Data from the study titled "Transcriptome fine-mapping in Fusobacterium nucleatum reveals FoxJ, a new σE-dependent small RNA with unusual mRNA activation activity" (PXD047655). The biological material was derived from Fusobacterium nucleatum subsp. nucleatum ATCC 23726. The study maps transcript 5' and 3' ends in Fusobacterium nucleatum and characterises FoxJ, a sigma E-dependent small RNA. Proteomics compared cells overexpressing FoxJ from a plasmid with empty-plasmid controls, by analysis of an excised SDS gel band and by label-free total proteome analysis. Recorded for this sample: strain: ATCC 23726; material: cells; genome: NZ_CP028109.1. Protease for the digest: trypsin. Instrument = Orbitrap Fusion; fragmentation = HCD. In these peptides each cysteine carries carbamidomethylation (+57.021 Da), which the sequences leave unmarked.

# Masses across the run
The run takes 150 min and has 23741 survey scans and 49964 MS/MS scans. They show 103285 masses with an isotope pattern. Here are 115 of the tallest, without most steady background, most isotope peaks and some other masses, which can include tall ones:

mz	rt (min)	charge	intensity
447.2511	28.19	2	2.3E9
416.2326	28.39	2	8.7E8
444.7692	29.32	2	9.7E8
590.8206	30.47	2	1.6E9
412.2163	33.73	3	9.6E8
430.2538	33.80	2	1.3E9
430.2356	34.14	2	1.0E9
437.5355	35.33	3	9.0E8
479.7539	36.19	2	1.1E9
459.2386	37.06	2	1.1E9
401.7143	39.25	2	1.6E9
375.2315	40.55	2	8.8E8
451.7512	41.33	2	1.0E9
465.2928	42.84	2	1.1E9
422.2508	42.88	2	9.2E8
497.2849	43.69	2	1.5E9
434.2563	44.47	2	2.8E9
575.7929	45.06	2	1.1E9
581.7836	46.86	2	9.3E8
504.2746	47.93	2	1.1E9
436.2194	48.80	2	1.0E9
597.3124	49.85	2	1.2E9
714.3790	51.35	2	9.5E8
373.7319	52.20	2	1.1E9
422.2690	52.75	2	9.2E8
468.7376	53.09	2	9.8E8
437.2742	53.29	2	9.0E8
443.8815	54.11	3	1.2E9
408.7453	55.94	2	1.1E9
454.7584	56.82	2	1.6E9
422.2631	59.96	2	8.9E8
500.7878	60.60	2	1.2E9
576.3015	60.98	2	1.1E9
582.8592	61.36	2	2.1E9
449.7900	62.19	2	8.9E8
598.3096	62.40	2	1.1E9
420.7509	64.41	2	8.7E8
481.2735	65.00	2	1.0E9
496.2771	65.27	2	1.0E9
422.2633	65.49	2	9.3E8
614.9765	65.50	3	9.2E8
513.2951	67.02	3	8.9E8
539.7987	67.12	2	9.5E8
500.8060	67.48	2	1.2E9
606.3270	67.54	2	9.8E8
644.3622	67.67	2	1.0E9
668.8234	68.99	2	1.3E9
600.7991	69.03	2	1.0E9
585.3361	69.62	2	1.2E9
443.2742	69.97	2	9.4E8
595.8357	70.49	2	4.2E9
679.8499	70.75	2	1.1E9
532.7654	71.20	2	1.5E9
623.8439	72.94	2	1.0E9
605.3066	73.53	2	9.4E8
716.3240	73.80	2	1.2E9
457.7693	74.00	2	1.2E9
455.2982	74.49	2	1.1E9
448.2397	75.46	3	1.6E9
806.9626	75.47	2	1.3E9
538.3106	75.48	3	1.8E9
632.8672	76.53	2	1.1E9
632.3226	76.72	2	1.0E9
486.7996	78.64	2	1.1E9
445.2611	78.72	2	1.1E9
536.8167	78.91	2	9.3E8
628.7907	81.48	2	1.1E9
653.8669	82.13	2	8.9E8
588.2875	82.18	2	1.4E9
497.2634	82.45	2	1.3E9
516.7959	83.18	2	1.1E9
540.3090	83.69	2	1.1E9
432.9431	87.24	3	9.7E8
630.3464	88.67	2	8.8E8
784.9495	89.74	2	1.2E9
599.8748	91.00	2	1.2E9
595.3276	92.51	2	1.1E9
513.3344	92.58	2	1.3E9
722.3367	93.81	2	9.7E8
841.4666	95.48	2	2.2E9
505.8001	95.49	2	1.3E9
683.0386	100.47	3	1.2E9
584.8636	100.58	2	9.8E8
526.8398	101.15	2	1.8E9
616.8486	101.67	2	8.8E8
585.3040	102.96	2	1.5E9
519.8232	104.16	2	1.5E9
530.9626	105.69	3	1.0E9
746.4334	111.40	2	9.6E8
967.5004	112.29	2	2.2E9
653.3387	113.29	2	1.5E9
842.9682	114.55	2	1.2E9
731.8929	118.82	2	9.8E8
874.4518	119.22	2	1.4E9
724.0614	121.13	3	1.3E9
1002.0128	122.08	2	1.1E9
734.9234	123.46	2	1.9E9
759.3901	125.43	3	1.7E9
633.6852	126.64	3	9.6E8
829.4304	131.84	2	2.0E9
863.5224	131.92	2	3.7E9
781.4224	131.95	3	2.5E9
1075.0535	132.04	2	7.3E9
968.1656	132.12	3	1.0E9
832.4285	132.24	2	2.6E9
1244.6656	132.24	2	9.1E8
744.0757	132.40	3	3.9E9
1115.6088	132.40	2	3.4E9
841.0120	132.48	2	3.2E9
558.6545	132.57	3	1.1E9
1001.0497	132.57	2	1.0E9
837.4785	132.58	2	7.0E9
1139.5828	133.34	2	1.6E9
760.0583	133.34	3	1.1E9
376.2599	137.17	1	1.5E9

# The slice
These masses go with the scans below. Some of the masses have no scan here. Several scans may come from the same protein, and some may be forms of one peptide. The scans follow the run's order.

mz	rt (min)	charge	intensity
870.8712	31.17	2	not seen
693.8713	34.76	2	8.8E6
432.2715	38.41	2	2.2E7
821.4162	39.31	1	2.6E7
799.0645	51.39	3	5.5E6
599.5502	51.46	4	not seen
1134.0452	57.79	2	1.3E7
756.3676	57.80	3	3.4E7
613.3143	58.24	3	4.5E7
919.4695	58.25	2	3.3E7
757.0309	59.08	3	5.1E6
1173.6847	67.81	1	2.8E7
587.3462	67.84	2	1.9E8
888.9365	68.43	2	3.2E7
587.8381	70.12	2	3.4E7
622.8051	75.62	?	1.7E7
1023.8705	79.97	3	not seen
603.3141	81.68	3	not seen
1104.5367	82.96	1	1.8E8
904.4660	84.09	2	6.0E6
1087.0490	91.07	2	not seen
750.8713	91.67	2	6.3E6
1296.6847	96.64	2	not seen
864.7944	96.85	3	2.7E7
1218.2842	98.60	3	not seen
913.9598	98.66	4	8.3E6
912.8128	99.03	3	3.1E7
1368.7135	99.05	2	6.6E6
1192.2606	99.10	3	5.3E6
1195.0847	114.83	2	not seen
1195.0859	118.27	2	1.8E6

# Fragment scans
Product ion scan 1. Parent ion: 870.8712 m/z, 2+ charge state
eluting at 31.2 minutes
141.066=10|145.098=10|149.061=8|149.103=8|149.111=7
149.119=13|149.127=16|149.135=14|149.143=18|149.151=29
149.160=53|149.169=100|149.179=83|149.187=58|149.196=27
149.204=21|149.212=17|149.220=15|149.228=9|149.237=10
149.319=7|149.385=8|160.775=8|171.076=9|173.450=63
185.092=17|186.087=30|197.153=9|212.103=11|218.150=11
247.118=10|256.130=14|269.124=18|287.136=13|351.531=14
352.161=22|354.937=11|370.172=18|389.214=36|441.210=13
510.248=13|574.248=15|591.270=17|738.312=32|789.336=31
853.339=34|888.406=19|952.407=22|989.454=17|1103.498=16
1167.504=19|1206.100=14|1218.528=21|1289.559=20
Peptide: GGATTADNTVDM(ox)SDGNAK
ID confidence: 0.99
Ion assignments: 186.087 [b3] | 218.150 [y2] | 269.124 [b4-H2O] | 287.136 [b4] | 370.172 [b5-H2O] | 389.214 [y4] | 441.210 [b6-H2O] | 574.248 [b7] | 591.270 [y6] | 738.312 [y7] | 789.336 [b9] | 853.339 [y8] | 888.406 [b10] | 952.407 [y9] | 989.454 [y10-CH4SO] | 1103.498 [y11-CH4SO] | 1167.504 [y11] | 1218.528 [y12-CH4SO] | 1289.559 [y13-CH4SO]

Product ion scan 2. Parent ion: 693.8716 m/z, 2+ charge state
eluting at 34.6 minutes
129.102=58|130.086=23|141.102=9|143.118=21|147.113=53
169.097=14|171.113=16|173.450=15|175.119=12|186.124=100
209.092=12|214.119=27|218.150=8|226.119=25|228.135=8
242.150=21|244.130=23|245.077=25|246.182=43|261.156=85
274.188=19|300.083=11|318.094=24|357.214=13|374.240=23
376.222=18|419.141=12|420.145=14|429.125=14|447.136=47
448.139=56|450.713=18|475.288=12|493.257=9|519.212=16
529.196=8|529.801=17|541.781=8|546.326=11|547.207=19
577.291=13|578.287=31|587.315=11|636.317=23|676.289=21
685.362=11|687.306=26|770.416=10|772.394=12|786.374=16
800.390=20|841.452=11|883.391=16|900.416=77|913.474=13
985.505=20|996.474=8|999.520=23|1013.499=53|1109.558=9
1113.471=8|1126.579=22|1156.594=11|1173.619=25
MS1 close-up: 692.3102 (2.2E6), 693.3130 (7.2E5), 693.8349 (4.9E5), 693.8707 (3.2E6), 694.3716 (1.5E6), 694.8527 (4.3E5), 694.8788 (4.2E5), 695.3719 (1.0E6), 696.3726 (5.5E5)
Peptide: NVDNSK(me)NNIINK
ID confidence: 0.80
Ion assignments: 129.102 [y1-H2O] | 130.086 [y1-NH3] | 147.113 [y1] | 186.124 [a2] | 214.119 [b2] | 228.135 [int(NI)] | 244.130 [y2-NH3] | 261.156 [y2] | 357.214 [y3-NH3] | 374.240 [y3] | 450.713 [b8^2] | 529.801 [y9^2] | 587.315 [y10^2] | 685.362 [p-NH3^2] | 786.374 [b7] | 883.391 [b8-NH3] | 900.416 [b8] | 985.505 [a9] | 996.474 [b9-NH3] | 1013.499 [b9] | 1109.558 [b10-NH3] | 1126.579 [b10] | 1156.594 [y10-NH3] | 1173.619 [y10]

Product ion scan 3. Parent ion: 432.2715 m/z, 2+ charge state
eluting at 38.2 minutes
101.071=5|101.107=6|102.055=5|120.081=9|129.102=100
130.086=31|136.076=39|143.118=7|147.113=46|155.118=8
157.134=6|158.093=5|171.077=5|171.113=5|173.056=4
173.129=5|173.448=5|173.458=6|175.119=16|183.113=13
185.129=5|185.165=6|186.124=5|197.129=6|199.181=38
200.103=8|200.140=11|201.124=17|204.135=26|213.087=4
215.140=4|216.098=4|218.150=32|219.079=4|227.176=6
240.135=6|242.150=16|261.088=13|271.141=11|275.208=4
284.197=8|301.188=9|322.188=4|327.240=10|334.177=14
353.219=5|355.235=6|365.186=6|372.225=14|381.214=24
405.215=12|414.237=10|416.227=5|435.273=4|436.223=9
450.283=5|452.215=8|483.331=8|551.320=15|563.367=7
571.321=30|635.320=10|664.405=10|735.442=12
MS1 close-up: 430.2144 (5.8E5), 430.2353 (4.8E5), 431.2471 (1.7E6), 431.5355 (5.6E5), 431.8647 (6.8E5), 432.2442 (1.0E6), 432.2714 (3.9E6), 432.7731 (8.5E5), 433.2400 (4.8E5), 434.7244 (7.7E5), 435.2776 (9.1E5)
Peptide: KAIGIYAK
ID confidence: 0.99
Ion assignments: 101.107 [a1] | 129.102 [y1-H2O] | 130.086 [y1-NH3] | 136.076 [imm Y] | 147.113 [y1] | 183.113 [b2-NH3] | 200.140 [b2] | 201.124 [y2-NH3] | 218.150 [y2] | 242.150 [int(AIG)] | 284.197 [int(IGI)] | 334.177 [int(GIY)] | 353.219 [b4-NH3] | 355.235 [int(AIGI)] | 381.214 [y3] | 405.215 [int(GIYA)] | 483.331 [b5] | 551.320 [y5] | 664.405 [y6] | 735.442 [y7]

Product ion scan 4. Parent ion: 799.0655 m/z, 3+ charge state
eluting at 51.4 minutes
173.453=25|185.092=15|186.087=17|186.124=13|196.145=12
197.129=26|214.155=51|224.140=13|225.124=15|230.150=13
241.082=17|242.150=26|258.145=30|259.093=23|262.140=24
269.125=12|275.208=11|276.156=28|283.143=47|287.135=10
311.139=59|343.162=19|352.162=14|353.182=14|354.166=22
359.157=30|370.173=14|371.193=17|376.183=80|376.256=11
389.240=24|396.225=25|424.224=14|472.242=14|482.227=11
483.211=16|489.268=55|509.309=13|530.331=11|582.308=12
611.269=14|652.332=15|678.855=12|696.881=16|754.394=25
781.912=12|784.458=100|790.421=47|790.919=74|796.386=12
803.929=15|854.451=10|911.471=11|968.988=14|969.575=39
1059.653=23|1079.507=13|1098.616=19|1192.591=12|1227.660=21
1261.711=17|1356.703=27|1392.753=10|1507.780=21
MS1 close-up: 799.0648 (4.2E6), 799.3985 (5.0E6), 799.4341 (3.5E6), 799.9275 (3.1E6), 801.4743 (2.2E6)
Relative to scan 1, this peptide measures about 654.45 Da heavier. Recurring here: scan 1's b3 and b4. Shifted by that mass: that scan's y7 to 1392.753 (y13 here), y8 to 1507.780 (y14 here).
Peptide: GGATTADNTVDMSDGNAK(me)ISVTKK
ID confidence: 0.80
Ion assignments: 186.087 [b3] | 269.125 [b4-H2O] | 275.208 [y2] | 287.135 [b4] | 370.173 [b5-H2O] | 376.256 [y3] | 530.331 [y10^2] | 696.881 [y13^2] | 754.394 [y14^2] | 803.929 [y15^2] | 854.451 [y16^2] | 911.471 [y17^2] | 968.988 [y18^2] | 1059.653 [y10] | 1261.711 [y12] | 1392.753 [y13] | 1507.780 [y14]

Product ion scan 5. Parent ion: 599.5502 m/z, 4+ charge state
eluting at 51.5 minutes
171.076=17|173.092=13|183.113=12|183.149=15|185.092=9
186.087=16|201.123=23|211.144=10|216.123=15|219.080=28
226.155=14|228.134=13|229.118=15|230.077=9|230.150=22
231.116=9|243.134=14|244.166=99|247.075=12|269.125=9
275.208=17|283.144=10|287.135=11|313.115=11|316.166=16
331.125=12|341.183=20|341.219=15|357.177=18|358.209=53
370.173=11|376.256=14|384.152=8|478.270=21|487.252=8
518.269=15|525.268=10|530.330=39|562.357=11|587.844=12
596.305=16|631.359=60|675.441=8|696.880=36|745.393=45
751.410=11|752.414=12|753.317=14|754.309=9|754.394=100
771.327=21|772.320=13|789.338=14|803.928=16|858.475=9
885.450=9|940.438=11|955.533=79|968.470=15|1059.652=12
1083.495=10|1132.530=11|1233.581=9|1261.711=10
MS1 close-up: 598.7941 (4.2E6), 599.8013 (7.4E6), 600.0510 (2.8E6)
Compared with scan 1, this peptide measures about 654.44 Da heavier. Recurring here: that scan's b3, b4 and b9.
Peptide: GGATTADNTVDMSDGNAK(me)ISVTKK
ID confidence: 0.85
Ion assignments: 186.087 [b3] | 269.125 [b4-H2O] | 275.208 [y2] | 287.135 [b4] | 313.115 [int(DNT-H2O)] | 331.125 [int(DNT)] | 370.173 [b5-H2O] | 376.256 [y3] | 530.330 [y10^2] | 562.357 [y5] | 587.844 [y11^2] | 631.359 [y12^2] | 675.441 [y6] | 696.880 [y13^2] | 745.393 [y14-H2O^2] | 754.394 [y14^2] | 771.327 [b9-H2O] | 789.338 [b9] | 803.928 [y15^2] | 1059.652 [y10] | 1261.711 [y12]

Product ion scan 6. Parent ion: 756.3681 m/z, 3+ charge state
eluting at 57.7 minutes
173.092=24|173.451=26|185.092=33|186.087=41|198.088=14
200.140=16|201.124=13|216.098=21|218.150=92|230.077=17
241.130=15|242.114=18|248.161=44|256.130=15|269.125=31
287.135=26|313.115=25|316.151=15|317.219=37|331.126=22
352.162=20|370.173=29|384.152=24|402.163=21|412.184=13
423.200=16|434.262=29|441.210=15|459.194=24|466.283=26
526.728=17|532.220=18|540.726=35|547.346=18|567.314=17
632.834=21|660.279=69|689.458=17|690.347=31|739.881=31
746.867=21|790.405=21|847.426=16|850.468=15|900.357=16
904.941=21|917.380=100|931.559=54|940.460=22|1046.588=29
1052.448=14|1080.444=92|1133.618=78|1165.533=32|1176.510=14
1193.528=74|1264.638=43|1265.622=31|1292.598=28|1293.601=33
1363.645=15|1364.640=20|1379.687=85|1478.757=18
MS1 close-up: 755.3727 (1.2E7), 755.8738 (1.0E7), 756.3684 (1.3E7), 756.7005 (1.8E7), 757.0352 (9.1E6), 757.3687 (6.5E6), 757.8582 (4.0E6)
Relative to scan 5, this peptide measures about 128.09 Da lighter. The peaks in common include scan 5's b3 and b4. Shifted by that mass, divided by the ion's charge: scan 5's y3 to 248.161 (y2 here), y5 to 434.262 (y4 here), y6 to 547.346 (y5 here), y10 to 931.559 (y9 here), y10^2 to 466.283 (y9^2 here).
Peptide: GGATTADNTVDMSDGNAK(me)ISVTK
ID confidence: 0.90
Ion assignments: 186.087 [b3] | 248.161 [y2] | 269.125 [b4-H2O] | 287.135 [b4] | 313.115 [int(DNT-H2O)] | 316.151 [int(TVD)] | 331.126 [int(DNT)] | 370.173 [b5-H2O] | 402.163 [int(TADN)] | 434.262 [y4] | 441.210 [b6-H2O] | 466.283 [y9^2] | 547.346 [y5] | 567.314 [y11^2] | 632.834 [y12^2] | 689.458 [y6] | 690.347 [y13^2] | 739.881 [y14^2] | 790.405 [y15^2] | 847.426 [y16^2] | 904.941 [y17^2] | 931.559 [y9] | 940.460 [y18^2] | 1046.588 [y10] | 1133.618 [y11] | 1379.687 [y13] | 1478.757 [y14]

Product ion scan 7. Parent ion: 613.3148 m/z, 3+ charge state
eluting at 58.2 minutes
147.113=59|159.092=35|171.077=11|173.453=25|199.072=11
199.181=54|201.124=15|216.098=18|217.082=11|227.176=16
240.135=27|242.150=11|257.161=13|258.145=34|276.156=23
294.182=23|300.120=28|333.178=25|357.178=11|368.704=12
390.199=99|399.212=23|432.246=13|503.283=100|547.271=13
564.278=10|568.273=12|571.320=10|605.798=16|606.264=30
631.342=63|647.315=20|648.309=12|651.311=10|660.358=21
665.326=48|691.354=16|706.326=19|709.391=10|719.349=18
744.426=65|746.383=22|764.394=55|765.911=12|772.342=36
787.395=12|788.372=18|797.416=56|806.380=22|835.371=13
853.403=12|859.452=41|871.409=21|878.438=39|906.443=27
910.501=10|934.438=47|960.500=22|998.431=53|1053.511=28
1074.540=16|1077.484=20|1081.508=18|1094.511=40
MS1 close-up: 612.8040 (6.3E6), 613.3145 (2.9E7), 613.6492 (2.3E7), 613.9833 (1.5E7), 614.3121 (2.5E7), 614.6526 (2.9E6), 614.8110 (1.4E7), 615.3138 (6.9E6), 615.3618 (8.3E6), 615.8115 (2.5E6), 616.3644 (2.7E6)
Peptide: SGYNK(me)TVNTDIQLGGEK
ID confidence: 0.85
Ion assignments: 147.113 [y1] | 199.072 [int(TD-H2O)] | 201.124 [int(TV)] | 216.098 [int(NT)] | 217.082 [int(TD)] | 242.150 [int(IQ)] | 257.161 [int(NK(me))] | 258.145 [y2-H2O] | 276.156 [y2] | 333.178 [y3] | 357.178 [int(DIQ)] | 390.199 [y4] | 503.283 [y5] | 564.278 [b5] | 631.342 [y6] | 647.315 [b6-H2O] | 665.326 [b6] | 744.426 [y7] | 746.383 [b7-H2O] | 764.394 [b7] | 765.911 [y14^2] | 859.452 [y8] | 878.438 [b8] | 960.500 [y9] | 1074.540 [y10] | 1077.484 [b10-NH3] | 1094.511 [b10]

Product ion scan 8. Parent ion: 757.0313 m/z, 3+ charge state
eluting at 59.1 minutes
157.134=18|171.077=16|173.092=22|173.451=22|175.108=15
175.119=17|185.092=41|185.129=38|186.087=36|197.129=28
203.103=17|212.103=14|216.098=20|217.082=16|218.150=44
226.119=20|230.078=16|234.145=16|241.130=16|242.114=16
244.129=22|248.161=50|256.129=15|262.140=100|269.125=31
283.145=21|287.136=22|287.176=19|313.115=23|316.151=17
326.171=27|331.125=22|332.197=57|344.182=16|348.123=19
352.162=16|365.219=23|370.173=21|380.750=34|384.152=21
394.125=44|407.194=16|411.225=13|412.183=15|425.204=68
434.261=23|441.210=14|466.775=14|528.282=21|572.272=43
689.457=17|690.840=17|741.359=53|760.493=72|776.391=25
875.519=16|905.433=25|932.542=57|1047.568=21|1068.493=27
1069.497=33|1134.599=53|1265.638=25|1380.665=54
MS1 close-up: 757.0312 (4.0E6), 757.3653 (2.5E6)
Against scan 6, this peptide measures about 1.99 Da heavier. The peaks in common include that scan's b3, b4, y2 and y4.
Peptide: GGATTADNTVDM(ox)SDGNAKISVTK
ID confidence: 0.60
Ion assignments: 186.087 [b3] | 248.161 [y2] | 269.125 [b4-H2O] | 287.136 [b4] | 370.173 [b5-H2O] | 434.261 [y4] | 441.210 [b6-H2O] | 1069.497 [y21-NH3^2]

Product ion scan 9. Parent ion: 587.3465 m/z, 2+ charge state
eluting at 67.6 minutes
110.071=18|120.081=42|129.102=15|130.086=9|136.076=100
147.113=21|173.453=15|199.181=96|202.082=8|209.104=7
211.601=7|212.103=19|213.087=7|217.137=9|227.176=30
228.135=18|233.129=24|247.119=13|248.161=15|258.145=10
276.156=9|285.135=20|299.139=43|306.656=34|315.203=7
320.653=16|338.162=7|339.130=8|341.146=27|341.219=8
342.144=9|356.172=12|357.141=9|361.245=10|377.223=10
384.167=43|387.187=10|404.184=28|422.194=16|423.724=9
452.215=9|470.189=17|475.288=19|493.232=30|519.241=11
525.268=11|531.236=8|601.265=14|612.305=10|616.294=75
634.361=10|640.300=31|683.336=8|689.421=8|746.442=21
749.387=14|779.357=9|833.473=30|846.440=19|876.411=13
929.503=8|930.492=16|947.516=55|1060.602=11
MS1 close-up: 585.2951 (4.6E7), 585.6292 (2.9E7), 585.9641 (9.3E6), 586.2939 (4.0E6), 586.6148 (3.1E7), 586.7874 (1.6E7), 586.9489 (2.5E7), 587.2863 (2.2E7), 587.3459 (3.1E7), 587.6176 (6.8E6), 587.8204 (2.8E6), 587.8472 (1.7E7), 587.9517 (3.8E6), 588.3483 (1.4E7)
Peptide: ILNSGTLNLTK
ID confidence: 0.99
Ion assignments: 129.102 [y1-H2O] | 130.086 [y1-NH3] | 147.113 [y1] | 199.181 [a2] | 227.176 [b2] | 248.161 [y2] | 341.219 [b3] | 361.245 [y3] | 475.288 [y4] | 689.421 [y6] | 746.442 [y7] | 833.473 [y8] | 929.503 [y9-H2O] | 930.492 [y9-NH3] | 947.516 [y9] | 1060.602 [y10]

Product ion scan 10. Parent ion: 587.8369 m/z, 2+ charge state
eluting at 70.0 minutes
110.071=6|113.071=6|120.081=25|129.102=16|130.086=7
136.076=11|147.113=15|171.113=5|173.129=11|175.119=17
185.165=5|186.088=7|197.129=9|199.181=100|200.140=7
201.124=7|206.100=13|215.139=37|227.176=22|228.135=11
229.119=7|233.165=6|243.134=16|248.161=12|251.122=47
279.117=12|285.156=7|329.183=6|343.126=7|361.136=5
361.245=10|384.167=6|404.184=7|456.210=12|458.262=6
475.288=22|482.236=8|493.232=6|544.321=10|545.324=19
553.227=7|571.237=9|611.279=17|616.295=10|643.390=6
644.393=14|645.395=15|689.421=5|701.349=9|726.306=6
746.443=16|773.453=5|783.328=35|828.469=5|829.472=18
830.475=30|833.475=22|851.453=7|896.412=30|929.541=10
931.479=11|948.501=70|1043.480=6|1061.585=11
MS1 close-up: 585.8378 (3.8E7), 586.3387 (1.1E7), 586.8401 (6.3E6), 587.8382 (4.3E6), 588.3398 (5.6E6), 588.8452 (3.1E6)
Against scan 9, this peptide measures about 0.98 Da heavier. Shared peaks include scan 9's b2, y1, y2, y3, y4, y6, y7 and y8. Moved by the same mass: scan 9's y9 to 948.501, y10 to 1061.585.
Peptide: ILN(deam)SGTLNLTK
ID confidence: 0.99
Ion assignments: 129.102 [y1-H2O] | 130.086 [y1-NH3] | 147.113 [y1] | 199.181 [a2] | 227.176 [b2] | 248.161 [y2] | 329.183 [int(TLN)] | 361.136 [int(N(deam)SGT)] | 361.245 [y3] | 458.262 [y4-NH3] | 475.288 [y4] | 689.421 [y6] | 746.443 [y7] | 833.475 [y8] | 931.479 [y9-NH3] | 948.501 [y9] | 1061.585 [y10]

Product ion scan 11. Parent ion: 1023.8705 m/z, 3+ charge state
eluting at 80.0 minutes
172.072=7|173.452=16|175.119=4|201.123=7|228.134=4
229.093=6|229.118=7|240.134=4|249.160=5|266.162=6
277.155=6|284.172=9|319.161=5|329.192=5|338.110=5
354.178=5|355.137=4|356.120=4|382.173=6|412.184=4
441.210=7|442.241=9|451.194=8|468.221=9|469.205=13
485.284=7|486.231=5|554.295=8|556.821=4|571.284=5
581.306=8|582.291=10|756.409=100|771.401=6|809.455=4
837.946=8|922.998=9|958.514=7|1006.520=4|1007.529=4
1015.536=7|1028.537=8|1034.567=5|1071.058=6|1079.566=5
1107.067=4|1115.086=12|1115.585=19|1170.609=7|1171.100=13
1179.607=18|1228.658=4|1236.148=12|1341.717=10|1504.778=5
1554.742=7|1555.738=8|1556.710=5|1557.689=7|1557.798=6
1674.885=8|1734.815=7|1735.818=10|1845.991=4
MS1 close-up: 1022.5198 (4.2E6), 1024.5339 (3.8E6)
Peptide: LSGNGGLIEAQNAGIGLYGNK(me)GTVTVEGTHK
ID confidence: 0.85
Ion assignments: 172.072 [int(GN)] | 201.123 [b2] | 228.134 [int(GGL)] | 229.093 [int(GNG)] | 229.118 [int(VE)] | 240.134 [b3-H2O] | 249.160 [int(LY-CO)] | 266.162 [y2-H2O] | 277.155 [int(LY)] | 284.172 [y2] | 354.178 [b4-H2O] | 412.184 [b5-NH3] | 442.241 [y4] | 468.221 [b6-H2O] | 469.205 [b6-NH3] | 486.231 [b6] | 571.284 [y5] | 581.306 [b7-H2O] | 582.291 [b7-NH3] | 771.401 [y7] | 837.946 [y16^2] | 922.998 [y18^2] | 958.514 [y19^2] | 1015.536 [y20^2] | 1028.537 [y10] | 1071.058 [y21-NH3^2] | 1079.566 [y21^2] | 1115.086 [y22^2] | 1115.585 [y22^2 13C] | 1170.609 [y23-H2O^2] | 1171.100 [y23-NH3^2] | 1179.607 [y23^2] | 1236.148 [y24^2] | 1341.717 [y13] | 1504.778 [y14] | 1674.885 [y16]

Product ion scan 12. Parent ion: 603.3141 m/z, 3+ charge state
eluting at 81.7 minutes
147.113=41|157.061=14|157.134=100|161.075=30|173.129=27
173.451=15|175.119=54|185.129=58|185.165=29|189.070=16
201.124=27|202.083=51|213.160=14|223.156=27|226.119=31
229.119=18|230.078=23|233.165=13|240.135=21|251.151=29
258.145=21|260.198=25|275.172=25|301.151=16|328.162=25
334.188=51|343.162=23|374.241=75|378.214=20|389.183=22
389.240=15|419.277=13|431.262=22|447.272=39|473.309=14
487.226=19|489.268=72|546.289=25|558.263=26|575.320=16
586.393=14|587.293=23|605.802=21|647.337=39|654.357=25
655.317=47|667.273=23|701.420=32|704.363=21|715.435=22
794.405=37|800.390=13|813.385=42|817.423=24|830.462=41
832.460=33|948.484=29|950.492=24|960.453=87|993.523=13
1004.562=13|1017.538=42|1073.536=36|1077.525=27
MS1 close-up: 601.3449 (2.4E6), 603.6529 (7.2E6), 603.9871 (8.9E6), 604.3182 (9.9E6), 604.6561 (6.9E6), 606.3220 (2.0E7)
Peptide: VLSDGQGTVGVFTDGNLK with an M+1 precursor
ID confidence: 0.99
Ion assignments: 147.113 [y1] | 185.165 [a2] | 213.160 [b2] | 260.198 [y2] | 374.241 [y3] | 431.262 [y4] | 546.289 [y5] | 647.337 [y6] | 794.405 [y7] | 950.492 [y9]

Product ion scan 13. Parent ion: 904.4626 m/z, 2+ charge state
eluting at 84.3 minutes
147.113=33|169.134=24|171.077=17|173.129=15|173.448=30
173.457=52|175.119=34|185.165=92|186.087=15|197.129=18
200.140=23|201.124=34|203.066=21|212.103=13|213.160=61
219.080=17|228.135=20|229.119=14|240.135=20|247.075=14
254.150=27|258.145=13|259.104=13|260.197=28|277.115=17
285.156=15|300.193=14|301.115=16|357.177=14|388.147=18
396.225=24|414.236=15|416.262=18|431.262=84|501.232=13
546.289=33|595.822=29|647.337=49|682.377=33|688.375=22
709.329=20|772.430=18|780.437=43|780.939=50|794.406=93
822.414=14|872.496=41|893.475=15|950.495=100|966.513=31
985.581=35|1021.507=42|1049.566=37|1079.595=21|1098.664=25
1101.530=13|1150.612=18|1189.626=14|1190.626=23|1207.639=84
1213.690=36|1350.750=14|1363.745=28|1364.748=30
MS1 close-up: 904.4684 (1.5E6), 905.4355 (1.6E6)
Peptide: VLSDGQGTVGVFTDGNLK with an M+1 precursor
ID confidence: 0.85
Runners-up: VLSDGQ(deam)GTVGVFTDGNLK (0.05)
The 1 Da shift has two readings: isotope or deamidation.
Ion assignments under the best match: 147.113 [y1] | 173.129 [int(LS-CO)] | 185.165 [a2] | 186.087 [int(GQ)] | 200.140 [int(NL-CO)] | 201.124 [int(LS)] | 203.066 [int(SD)] | 213.160 [b2] | 228.135 [int(NL)] | 240.135 [int(GTV-H2O)] | 258.145 [int(GTV)] | 260.197 [y2] | 285.156 [int(GNL)] | 300.193 [b3] | 301.115 [int(DGQ)] | 388.147 [int(SDGQ)] | 414.236 [y4-NH3] | 431.262 [y4] | 546.289 [y5] | 647.337 [y6] | 794.406 [y7] | 893.475 [y8] | 950.495 [y9] | 1049.566 [y10] | 1150.612 [y11] | 1189.626 [y12-H2O] | 1190.626 [y12-H2O 13C] | 1207.639 [y12]

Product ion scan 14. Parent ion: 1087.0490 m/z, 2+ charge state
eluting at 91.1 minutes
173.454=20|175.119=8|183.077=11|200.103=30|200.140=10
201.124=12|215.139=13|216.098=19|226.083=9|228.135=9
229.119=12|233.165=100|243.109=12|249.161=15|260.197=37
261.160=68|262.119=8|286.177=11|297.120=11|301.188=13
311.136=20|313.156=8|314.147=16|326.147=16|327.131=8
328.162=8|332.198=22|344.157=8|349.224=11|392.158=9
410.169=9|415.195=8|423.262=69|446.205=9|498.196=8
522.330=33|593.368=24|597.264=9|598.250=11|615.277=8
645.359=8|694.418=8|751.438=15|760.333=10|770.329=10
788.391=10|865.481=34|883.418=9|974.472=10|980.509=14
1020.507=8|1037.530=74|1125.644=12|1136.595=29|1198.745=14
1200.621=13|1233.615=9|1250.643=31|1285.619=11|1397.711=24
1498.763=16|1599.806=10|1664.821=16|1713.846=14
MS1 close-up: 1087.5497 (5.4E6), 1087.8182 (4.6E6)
Peptide: FIAQNTTFNVGDNGTAVYLK
ID confidence: 0.99
Ion assignments: 200.103 [int(AQ)] | 216.098 [int(NT)] | 233.165 [a2] | 243.109 [int(QN)] | 260.197 [y2] | 261.160 [b2] | 262.119 [int(FN)] | 314.147 [int(AQN)] | 326.147 [int(QNT-H2O)] | 332.198 [b3] | 344.157 [int(QNT)] | 415.195 [int(AQNT)] | 423.262 [y3] | 522.330 [y4] | 593.368 [y5] | 694.418 [y6] | 751.438 [y7] | 865.481 [y8] | 980.509 [y9] | 1020.507 [y10-NH3] | 1037.530 [y10] | 1233.615 [y12-NH3] | 1250.643 [y12] | 1397.711 [y13] | 1498.763 [y14] | 1599.806 [y15] | 1713.846 [y16]

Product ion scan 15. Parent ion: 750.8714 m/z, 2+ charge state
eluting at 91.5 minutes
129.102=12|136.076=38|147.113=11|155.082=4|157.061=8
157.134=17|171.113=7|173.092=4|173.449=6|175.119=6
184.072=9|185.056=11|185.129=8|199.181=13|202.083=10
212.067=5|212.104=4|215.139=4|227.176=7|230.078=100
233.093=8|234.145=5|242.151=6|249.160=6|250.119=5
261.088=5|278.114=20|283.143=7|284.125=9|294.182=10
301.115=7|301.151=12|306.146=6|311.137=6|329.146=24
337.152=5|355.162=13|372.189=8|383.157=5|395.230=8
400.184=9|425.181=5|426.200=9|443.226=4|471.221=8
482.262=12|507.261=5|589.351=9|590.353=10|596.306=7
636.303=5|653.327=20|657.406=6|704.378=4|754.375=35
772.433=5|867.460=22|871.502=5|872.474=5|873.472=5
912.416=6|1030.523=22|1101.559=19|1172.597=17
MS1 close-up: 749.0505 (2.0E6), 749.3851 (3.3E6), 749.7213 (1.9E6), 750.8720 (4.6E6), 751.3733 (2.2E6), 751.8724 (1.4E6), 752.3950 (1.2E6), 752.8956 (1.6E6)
Peptide: NN(deam)VAAYITGNSTFK
ID confidence: 0.65
Runners-up: N(deam)NVAAYITGNSTFK (0.30)
These differ only in where the modification sits.
Ion assignments under the best match: 129.102 [y1-H2O] | 136.076 [imm Y] | 147.113 [y1] | 171.113 [int(VA)] | 202.083 [a2] | 212.067 [b2-H2O] | 215.139 [int(IT)] | 230.078 [b2] | 242.151 [int(VAA)] | 294.182 [y2] | 301.151 [a3] | 306.146 [int(AAY)] | 311.137 [b3-H2O] | 329.146 [b3] | 372.189 [a4] | 383.157 [b4-NH3] | 395.230 [y3] | 400.184 [b4] | 443.226 [a5] | 471.221 [b5] | 482.262 [y4] | 596.306 [y5] | 636.303 [y6-NH3] | 653.327 [y6] | 754.375 [y7] | 867.460 [y8] | 1030.523 [y9] | 1101.559 [y10] | 1172.597 [y11]

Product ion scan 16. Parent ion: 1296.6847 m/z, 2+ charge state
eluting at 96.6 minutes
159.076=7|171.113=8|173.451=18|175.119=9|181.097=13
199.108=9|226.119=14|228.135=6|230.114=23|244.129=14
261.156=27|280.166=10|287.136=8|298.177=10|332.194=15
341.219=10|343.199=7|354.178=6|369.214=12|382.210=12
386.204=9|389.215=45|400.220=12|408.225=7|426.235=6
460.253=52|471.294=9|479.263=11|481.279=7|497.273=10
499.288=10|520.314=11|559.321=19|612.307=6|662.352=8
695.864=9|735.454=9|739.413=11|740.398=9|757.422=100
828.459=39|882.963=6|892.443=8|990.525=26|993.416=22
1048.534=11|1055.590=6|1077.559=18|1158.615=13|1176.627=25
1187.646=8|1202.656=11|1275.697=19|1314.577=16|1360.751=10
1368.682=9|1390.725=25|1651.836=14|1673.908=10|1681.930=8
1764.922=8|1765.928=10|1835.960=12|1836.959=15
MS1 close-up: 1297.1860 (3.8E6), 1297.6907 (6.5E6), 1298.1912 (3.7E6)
Peptide: TGAIGVYAK(me)DSVVDFNIAPTVAGANK
ID confidence: 0.75
Runners-up: TGAIGVYAKD(me)SVVDFNIAPTVAGANK (0.10)
These differ only in where the modification sits.
Ion assignments under the best match: 159.076 [b2] | 171.113 [int(IG)] | 181.097 [int(PT-H2O)] | 199.108 [int(PT)] | 228.135 [int(NI)] | 230.114 [b3] | 244.129 [y2-NH3] | 261.156 [y2] | 280.166 [int(PTV-H2O)] | 298.177 [int(PTV)] | 332.194 [y3] | 341.219 [int(AIGV)] | 343.199 [b4] | 369.214 [int(APTV)] | 382.210 [b5-H2O] | 389.215 [y4] | 400.220 [b5] | 426.235 [int(PTVAG)] | 460.253 [y5] | 471.294 [a6] | 481.279 [b6-H2O] | 497.273 [int(PTVAGA)] | 499.288 [b6] | 559.321 [y6] | 662.352 [b7] | 695.864 [b14^2] | 739.413 [y8-H2O] | 740.398 [y8-NH3] | 757.422 [y8] | 828.459 [y9] | 882.963 [b17^2] | 990.525 [b10] | 1055.590 [y11] | 1077.559 [b11] | 1158.615 [b12-H2O] | 1176.627 [b12] | 1202.656 [y12] | 1275.697 [b13] | 1390.725 [b14] | 1651.836 [b16] | 1764.922 [b17] | 1765.928 [b17 13C] | 1835.960 [b18] | 1836.959 [b18 13C]

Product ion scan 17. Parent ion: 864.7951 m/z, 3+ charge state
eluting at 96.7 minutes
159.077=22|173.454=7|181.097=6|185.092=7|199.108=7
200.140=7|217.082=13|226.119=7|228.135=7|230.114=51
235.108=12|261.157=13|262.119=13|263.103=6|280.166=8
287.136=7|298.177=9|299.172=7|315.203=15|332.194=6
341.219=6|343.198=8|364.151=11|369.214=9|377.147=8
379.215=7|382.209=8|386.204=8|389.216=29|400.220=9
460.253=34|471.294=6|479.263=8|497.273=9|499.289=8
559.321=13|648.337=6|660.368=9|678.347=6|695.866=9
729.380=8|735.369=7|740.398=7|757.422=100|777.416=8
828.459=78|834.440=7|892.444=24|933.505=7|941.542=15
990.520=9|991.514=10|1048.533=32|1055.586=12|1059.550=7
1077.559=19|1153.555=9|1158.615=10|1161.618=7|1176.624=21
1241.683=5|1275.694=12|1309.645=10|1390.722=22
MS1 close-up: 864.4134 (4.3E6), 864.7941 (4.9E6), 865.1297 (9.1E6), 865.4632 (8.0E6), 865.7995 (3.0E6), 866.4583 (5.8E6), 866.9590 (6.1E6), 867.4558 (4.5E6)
Peptide: TGAIGVYAK(me)DSVVDFNIAPTVAGANK
ID confidence: 0.75
Runners-up: TGAIGVYAKD(me)SVVDFNIAPTVAGANK (0.10)
These differ only in where the modification sits.
Ion assignments under the best match: 159.077 [b2] | 181.097 [int(PT-H2O)] | 199.108 [int(PT)] | 200.140 [int(NI-CO)] | 228.135 [int(NI)] | 230.114 [b3] | 235.108 [int(YA)] | 261.157 [y2] | 262.119 [int(FN)] | 263.103 [int(DF)] | 280.166 [y6^2] | 298.177 [int(PTV)] | 299.172 [int(NIA)] | 315.203 [a4] | 332.194 [y3] | 341.219 [int(AIGV)] | 343.198 [b4] | 369.214 [int(APTV)] | 377.147 [int(DFN)] | 379.215 [y8^2] | 382.209 [b5-H2O] | 389.216 [y4] | 400.220 [b5] | 460.253 [y5] | 471.294 [a6] | 497.273 [int(PTVAGA)] | 499.289 [b6] | 559.321 [y6] | 660.368 [y7] | 695.866 [b14^2] | 740.398 [y8-NH3] | 757.422 [y8] | 828.459 [y9] | 941.542 [y10] | 990.520 [b10] | 1055.586 [y11] | 1059.550 [b11-H2O] | 1077.559 [b11] | 1158.615 [b12-H2O] | 1176.624 [b12] | 1275.694 [b13] | 1390.722 [b14]

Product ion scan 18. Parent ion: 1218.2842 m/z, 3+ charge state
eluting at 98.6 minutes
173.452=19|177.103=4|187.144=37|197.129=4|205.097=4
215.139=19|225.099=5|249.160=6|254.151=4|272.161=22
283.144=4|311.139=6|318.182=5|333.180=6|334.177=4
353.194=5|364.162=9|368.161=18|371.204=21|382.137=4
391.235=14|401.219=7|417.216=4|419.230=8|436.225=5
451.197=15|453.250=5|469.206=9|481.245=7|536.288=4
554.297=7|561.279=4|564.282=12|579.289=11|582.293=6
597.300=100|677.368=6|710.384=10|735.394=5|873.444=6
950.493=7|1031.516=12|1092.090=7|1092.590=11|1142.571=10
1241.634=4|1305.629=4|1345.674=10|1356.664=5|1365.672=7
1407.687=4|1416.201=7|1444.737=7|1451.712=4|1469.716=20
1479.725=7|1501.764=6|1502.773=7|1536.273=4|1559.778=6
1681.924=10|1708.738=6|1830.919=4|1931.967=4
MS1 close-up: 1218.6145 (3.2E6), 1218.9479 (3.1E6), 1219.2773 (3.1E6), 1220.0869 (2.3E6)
Peptide: TIGFYLGATGGTGSTVTHTGTIDVGSGIGTYIPEHSK
ID confidence: 0.90
Ion assignments: 177.103 [y3-H2O^2] | 187.144 [a2] | 197.129 [b2-H2O] | 205.097 [int(GF)] | 215.139 [b2] | 225.099 [int(HS)] | 254.151 [b3-H2O] | 272.161 [b3] | 283.144 [int(FY-CO)] | 311.139 [int(FY)] | 318.182 [int(IGF)] | 334.177 [int(YLG)] | 353.194 [y3-H2O] | 364.162 [int(PEH)] | 368.161 [int(GFY)] | 371.204 [y3] | 391.235 [a4] | 401.219 [b4-H2O] | 419.230 [b4] | 451.197 [int(PEHS)] | 481.245 [int(IGFY)] | 554.297 [a5] | 564.282 [b5-H2O] | 579.289 [y5-H2O] | 582.293 [b5] | 597.300 [y5] | 677.368 [b6-H2O] | 710.384 [y6] | 873.444 [y7] | 1031.516 [y9] | 1345.674 [y13] | 1356.664 [y28-NH3^2] | 1444.737 [y14] | 1479.725 [y31^2] | 1536.273 [y32^2] | 1559.778 [y15] | 1830.919 [y18] | 1931.967 [y19]

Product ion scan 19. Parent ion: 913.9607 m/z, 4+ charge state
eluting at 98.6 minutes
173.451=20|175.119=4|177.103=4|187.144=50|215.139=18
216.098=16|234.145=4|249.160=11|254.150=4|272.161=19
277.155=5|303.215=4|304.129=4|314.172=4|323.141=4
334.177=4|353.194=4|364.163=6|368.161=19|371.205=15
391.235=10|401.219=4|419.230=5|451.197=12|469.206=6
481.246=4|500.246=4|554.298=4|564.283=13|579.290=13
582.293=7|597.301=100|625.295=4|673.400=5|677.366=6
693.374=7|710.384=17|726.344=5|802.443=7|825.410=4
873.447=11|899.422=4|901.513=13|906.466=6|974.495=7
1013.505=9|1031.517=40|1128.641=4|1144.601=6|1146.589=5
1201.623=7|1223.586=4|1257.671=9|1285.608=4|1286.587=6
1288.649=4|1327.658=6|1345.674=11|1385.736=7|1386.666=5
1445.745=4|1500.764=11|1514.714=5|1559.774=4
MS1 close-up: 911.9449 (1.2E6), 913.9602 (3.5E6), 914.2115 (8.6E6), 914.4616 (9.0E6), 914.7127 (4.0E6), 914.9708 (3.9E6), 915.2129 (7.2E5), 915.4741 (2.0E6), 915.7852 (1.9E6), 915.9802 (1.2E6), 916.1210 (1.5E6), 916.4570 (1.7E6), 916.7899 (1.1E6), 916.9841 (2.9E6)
The same neutral mass as scan 18, at another charge and at about the same time. The peaks in common include that scan's b5, y3, y5, y6, y7, y9, y13 and y15.
Peptide: TIGFYLGATGGTGSTVTHTGTIDVGSGIGTYIPEHSK
ID confidence: 0.90
Ion assignments: 177.103 [y3-H2O^2] | 187.144 [a2] | 215.139 [b2] | 216.098 [int(TGG)] | 234.145 [y2] | 249.160 [int(YL-CO)] | 254.150 [b3-H2O] | 272.161 [b3] | 277.155 [int(YL)] | 334.177 [int(YLG)] | 353.194 [y3-H2O] | 364.163 [int(PEH)] | 368.161 [int(GFY)] | 371.205 [y3] | 391.235 [a4] | 419.230 [b4] | 451.197 [int(PEHS)] | 481.246 [int(IGFY)] | 500.246 [y4] | 554.298 [a5] | 564.283 [b5-H2O] | 579.290 [y5-H2O] | 582.293 [b5] | 597.301 [y5] | 677.366 [b6-H2O] | 710.384 [y6] | 873.447 [y7] | 906.466 [b9-H2O] | 974.495 [y8] | 1013.505 [y9-H2O] | 1031.517 [y9] | 1144.601 [y10] | 1201.623 [y11] | 1288.649 [y12] | 1327.658 [y13-H2O] | 1345.674 [y13] | 1559.774 [y15]

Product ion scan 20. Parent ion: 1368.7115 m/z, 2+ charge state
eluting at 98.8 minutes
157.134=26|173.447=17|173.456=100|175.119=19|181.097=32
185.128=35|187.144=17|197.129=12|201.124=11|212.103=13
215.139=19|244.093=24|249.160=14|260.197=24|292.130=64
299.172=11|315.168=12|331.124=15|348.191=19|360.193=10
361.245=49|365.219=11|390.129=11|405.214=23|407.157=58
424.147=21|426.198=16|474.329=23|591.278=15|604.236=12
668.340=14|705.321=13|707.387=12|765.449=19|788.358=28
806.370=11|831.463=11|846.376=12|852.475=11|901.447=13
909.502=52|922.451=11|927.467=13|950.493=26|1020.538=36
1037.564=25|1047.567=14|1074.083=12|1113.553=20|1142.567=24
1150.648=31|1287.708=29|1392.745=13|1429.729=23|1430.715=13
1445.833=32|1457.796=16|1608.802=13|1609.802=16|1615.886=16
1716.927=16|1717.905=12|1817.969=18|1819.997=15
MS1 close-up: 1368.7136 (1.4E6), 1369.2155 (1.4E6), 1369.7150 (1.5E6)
Peptide: AIYQDGGTITTGTGLHIQGSGSFLTLK
ID confidence: 0.99
Ion assignments: 157.134 [a2] | 185.128 [b2] | 260.197 [y2] | 292.130 [int(GSF)] | 299.172 [int(IQG)] | 331.124 [int(DGGT)] | 348.191 [b3] | 361.245 [y3] | 405.214 [int(IYQ)] | 407.157 [int(YQD)] | 474.329 [y4] | 591.278 [b5] | 705.321 [b7] | 765.449 [y7] | 788.358 [b8-H2O] | 806.370 [b8] | 852.475 [y8] | 901.447 [b9-H2O] | 909.502 [y9] | 1020.538 [y10-NH3] | 1037.564 [y10] | 1150.648 [y11] | 1287.708 [y12] | 1615.886 [y16] | 1716.927 [y17] | 1817.969 [y18]

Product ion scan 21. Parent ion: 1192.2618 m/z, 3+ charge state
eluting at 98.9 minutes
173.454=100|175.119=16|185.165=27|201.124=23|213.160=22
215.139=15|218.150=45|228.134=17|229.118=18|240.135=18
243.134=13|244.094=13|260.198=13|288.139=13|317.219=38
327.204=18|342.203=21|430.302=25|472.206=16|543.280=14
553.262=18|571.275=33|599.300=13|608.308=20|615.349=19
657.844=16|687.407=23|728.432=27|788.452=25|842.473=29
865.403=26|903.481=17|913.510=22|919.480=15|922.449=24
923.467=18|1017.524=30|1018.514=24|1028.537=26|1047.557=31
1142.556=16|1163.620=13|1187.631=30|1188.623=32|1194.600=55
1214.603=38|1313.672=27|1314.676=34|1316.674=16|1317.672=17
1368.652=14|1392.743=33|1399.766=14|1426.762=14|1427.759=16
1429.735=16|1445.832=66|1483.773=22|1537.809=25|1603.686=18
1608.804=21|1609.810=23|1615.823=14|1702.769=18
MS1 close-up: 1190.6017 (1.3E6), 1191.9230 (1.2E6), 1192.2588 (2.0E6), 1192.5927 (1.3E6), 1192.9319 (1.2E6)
Peptide: VTNKGTINANGEVIGM(ox)VVEDNSEGLNDTGAEIVAK
ID confidence: 0.90
Ion assignments: 201.124 [b2] | 218.150 [y2] | 317.219 [y3] | 342.203 [int(EVI)] | 430.302 [y4] | 687.407 [y7] | 788.452 [y8] | 903.481 [y9] | 1017.524 [y10] | 1187.631 [y12] | 1316.674 [y13] | 1317.672 [y13 13C] | 1615.823 [b16]

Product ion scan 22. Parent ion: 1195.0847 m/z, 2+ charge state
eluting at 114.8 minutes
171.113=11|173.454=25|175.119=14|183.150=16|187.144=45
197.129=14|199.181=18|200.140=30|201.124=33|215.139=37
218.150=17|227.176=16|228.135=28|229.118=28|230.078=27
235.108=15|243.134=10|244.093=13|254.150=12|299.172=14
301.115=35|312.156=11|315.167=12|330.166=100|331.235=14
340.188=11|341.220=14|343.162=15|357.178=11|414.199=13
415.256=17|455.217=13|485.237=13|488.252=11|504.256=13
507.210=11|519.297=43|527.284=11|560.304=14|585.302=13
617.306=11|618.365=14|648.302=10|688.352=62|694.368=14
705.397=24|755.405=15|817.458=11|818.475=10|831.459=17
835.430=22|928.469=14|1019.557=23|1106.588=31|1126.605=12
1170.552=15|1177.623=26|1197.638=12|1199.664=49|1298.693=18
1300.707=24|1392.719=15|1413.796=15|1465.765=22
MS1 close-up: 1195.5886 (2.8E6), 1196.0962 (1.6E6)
Peptide: TIDIYDFENTASGGSLSVGMLAK
ID confidence: 0.99
Ion assignments: 187.144 [a2] | 197.129 [b2-H2O] | 200.140 [y2-H2O] | 201.124 [y2-NH3] | 215.139 [b2] | 218.150 [y2] | 312.156 [b3-H2O] | 315.167 [int(GGSL)] | 330.166 [b3] | 331.235 [y3] | 507.210 [int(DIYD)] | 519.297 [y5] | 618.365 [y6] | 688.352 [y15-NH3^2] | 705.397 [y7] | 818.475 [y8] | 1019.557 [y11] | 1106.588 [y12] | 1177.623 [y13] | 1392.719 [y15]

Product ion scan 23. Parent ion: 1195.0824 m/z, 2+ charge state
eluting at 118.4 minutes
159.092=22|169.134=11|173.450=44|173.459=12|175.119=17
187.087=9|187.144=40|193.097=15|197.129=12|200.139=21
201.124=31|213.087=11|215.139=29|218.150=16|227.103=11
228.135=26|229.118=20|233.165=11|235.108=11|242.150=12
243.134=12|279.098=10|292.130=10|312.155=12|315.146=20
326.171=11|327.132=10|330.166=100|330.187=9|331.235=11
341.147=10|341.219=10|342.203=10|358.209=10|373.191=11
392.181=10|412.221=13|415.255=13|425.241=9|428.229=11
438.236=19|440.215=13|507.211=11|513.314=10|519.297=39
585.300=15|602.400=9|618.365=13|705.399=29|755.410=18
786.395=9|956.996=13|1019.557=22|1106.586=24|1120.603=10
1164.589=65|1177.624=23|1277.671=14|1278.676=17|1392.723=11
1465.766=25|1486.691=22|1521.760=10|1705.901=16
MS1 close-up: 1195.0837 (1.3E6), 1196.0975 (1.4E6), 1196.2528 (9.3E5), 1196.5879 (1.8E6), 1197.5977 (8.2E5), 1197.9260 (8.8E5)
The same precursor as scan 22, but 4 min later. The peaks in common include scan 22's y3, y5, y6, y7, y11, y12, y13 and y15.
Peptide: TIDIYDFENTASGGSLSVGMLAK
ID confidence: 0.99
Ion assignments: 187.144 [a2] | 197.129 [b2-H2O] | 200.139 [y2-H2O] | 201.124 [y2-NH3] | 215.139 [b2] | 218.150 [y2] | 312.155 [b3-H2O] | 330.166 [b3] | 331.235 [y3] | 342.203 [int(IDI)] | 373.191 [int(GMLA)] | 392.181 [int(DIY)] | 425.241 [b4-H2O] | 507.211 [int(DIYD)] | 519.297 [y5] | 618.365 [y6] | 705.399 [y7] | 1019.557 [y11] | 1106.586 [y12] | 1177.624 [y13] | 1278.676 [y14] | 1392.723 [y15] | 1521.760 [y16]

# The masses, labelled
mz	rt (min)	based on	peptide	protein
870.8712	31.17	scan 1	GGATTADNTVDM(ox)SDGNAK	Outer membrane autotransporter barrel domain protein (D5REK4)
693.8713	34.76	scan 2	NVDNSK(me)NNIINK (uncertain)	Outer membrane autotransporter barrel domain protein (D5REK4), if the peptide is right
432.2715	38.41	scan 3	KAIGIYAK	Outer membrane autotransporter barrel domain protein (D5REK4)
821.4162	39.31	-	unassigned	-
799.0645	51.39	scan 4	GGATTADNTVDMSDGNAK(me)ISVTKK (uncertain)	Outer membrane autotransporter barrel domain protein (D5REK4), if the peptide is right
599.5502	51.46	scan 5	GGATTADNTVDMSDGNAK(me)ISVTKK	Outer membrane autotransporter barrel domain protein (D5REK4)
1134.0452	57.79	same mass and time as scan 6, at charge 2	GGATTADNTVDMSDGNAK(me)ISVTK	Outer membrane autotransporter barrel domain protein (D5REK4)
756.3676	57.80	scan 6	GGATTADNTVDMSDGNAK(me)ISVTK	Outer membrane autotransporter barrel domain protein (D5REK4)
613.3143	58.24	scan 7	SGYNK(me)TVNTDIQLGGEK	Outer membrane autotransporter barrel domain protein (D5REK4)
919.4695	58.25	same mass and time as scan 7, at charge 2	SGYNK(me)TVNTDIQLGGEK	Outer membrane autotransporter barrel domain protein (D5REK4)
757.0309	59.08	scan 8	GGATTADNTVDM(ox)SDGNAKISVTK (uncertain)	Outer membrane autotransporter barrel domain protein (D5REK4), if the peptide is right
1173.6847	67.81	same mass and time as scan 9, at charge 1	ILNSGTLNLTK	Outer membrane autotransporter barrel domain protein (D5REK4)
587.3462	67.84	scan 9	ILNSGTLNLTK	Outer membrane autotransporter barrel domain protein (D5REK4)
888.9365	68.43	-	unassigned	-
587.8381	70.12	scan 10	ILN(deam)SGTLNLTK	Outer membrane autotransporter barrel domain protein (D5REK4)
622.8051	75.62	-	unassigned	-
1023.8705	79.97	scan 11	LSGNGGLIEAQNAGIGLYGNK(me)GTVTVEGTHK	Outer membrane autotransporter barrel domain protein (D5REK4)
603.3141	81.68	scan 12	VLSDGQGTVGVFTDGNLK with an M+1 precursor	Outer membrane autotransporter barrel domain protein (D5REK4)
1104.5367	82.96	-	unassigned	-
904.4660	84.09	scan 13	VLSDGQGTVGVFTDGNLK with an M+1 precursor	Outer membrane autotransporter barrel domain protein (D5REK4)
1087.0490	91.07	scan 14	FIAQNTTFNVGDNGTAVYLK	Outer membrane autotransporter barrel domain protein (D5REK4)
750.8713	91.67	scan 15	NN(deam)VAAYITGNSTFK (site uncertain)	Outer membrane autotransporter barrel domain protein (D5REK4)
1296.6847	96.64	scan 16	TGAIGVYAK(me)DSVVDFNIAPTVAGANK (site uncertain)	Outer membrane autotransporter barrel domain protein (D5REK4)
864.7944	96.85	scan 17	TGAIGVYAK(me)DSVVDFNIAPTVAGANK (site uncertain)	Outer membrane autotransporter barrel domain protein (D5REK4)
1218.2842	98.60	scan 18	TIGFYLGATGGTGSTVTHTGTIDVGSGIGTYIPEHSK	Outer membrane autotransporter barrel domain protein (D5REK4)
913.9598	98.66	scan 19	TIGFYLGATGGTGSTVTHTGTIDVGSGIGTYIPEHSK	Outer membrane autotransporter barrel domain protein (D5REK4)
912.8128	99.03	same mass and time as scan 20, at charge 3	AIYQDGGTITTGTGLHIQGSGSFLTLK	Outer membrane autotransporter barrel domain protein (D5REK4)
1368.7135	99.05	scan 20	AIYQDGGTITTGTGLHIQGSGSFLTLK	Outer membrane autotransporter barrel domain protein (D5REK4)
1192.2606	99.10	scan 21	VTNKGTINANGEVIGM(ox)VVEDNSEGLNDTGAEIVAK	Outer membrane autotransporter barrel domain protein (D5REK4)
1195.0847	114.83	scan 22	TIDIYDFENTASGGSLSVGMLAK	Outer membrane autotransporter barrel domain protein (D5REK4)
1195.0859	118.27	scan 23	TIDIYDFENTASGGSLSVGMLAK	Outer membrane autotransporter barrel domain protein (D5REK4)

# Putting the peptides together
- Scans 1, 3, 5, 6, 7, 9, 10, 11, 12, 13, 14, 15, 16, 17, 18, 19, 20, 21, 22 and 23: 15 peptides of Outer membrane autotransporter barrel domain protein (HMPREF0397_1639, D5REK4). These scans cover residues 1478-1508, 1523-1571, 1654-1667, 1702-1724, 1733-1767, 1811-1847, 1906-1979 and 2002-2028 of its 3461 residues. Scans 2, 4 and 8 may belong here too.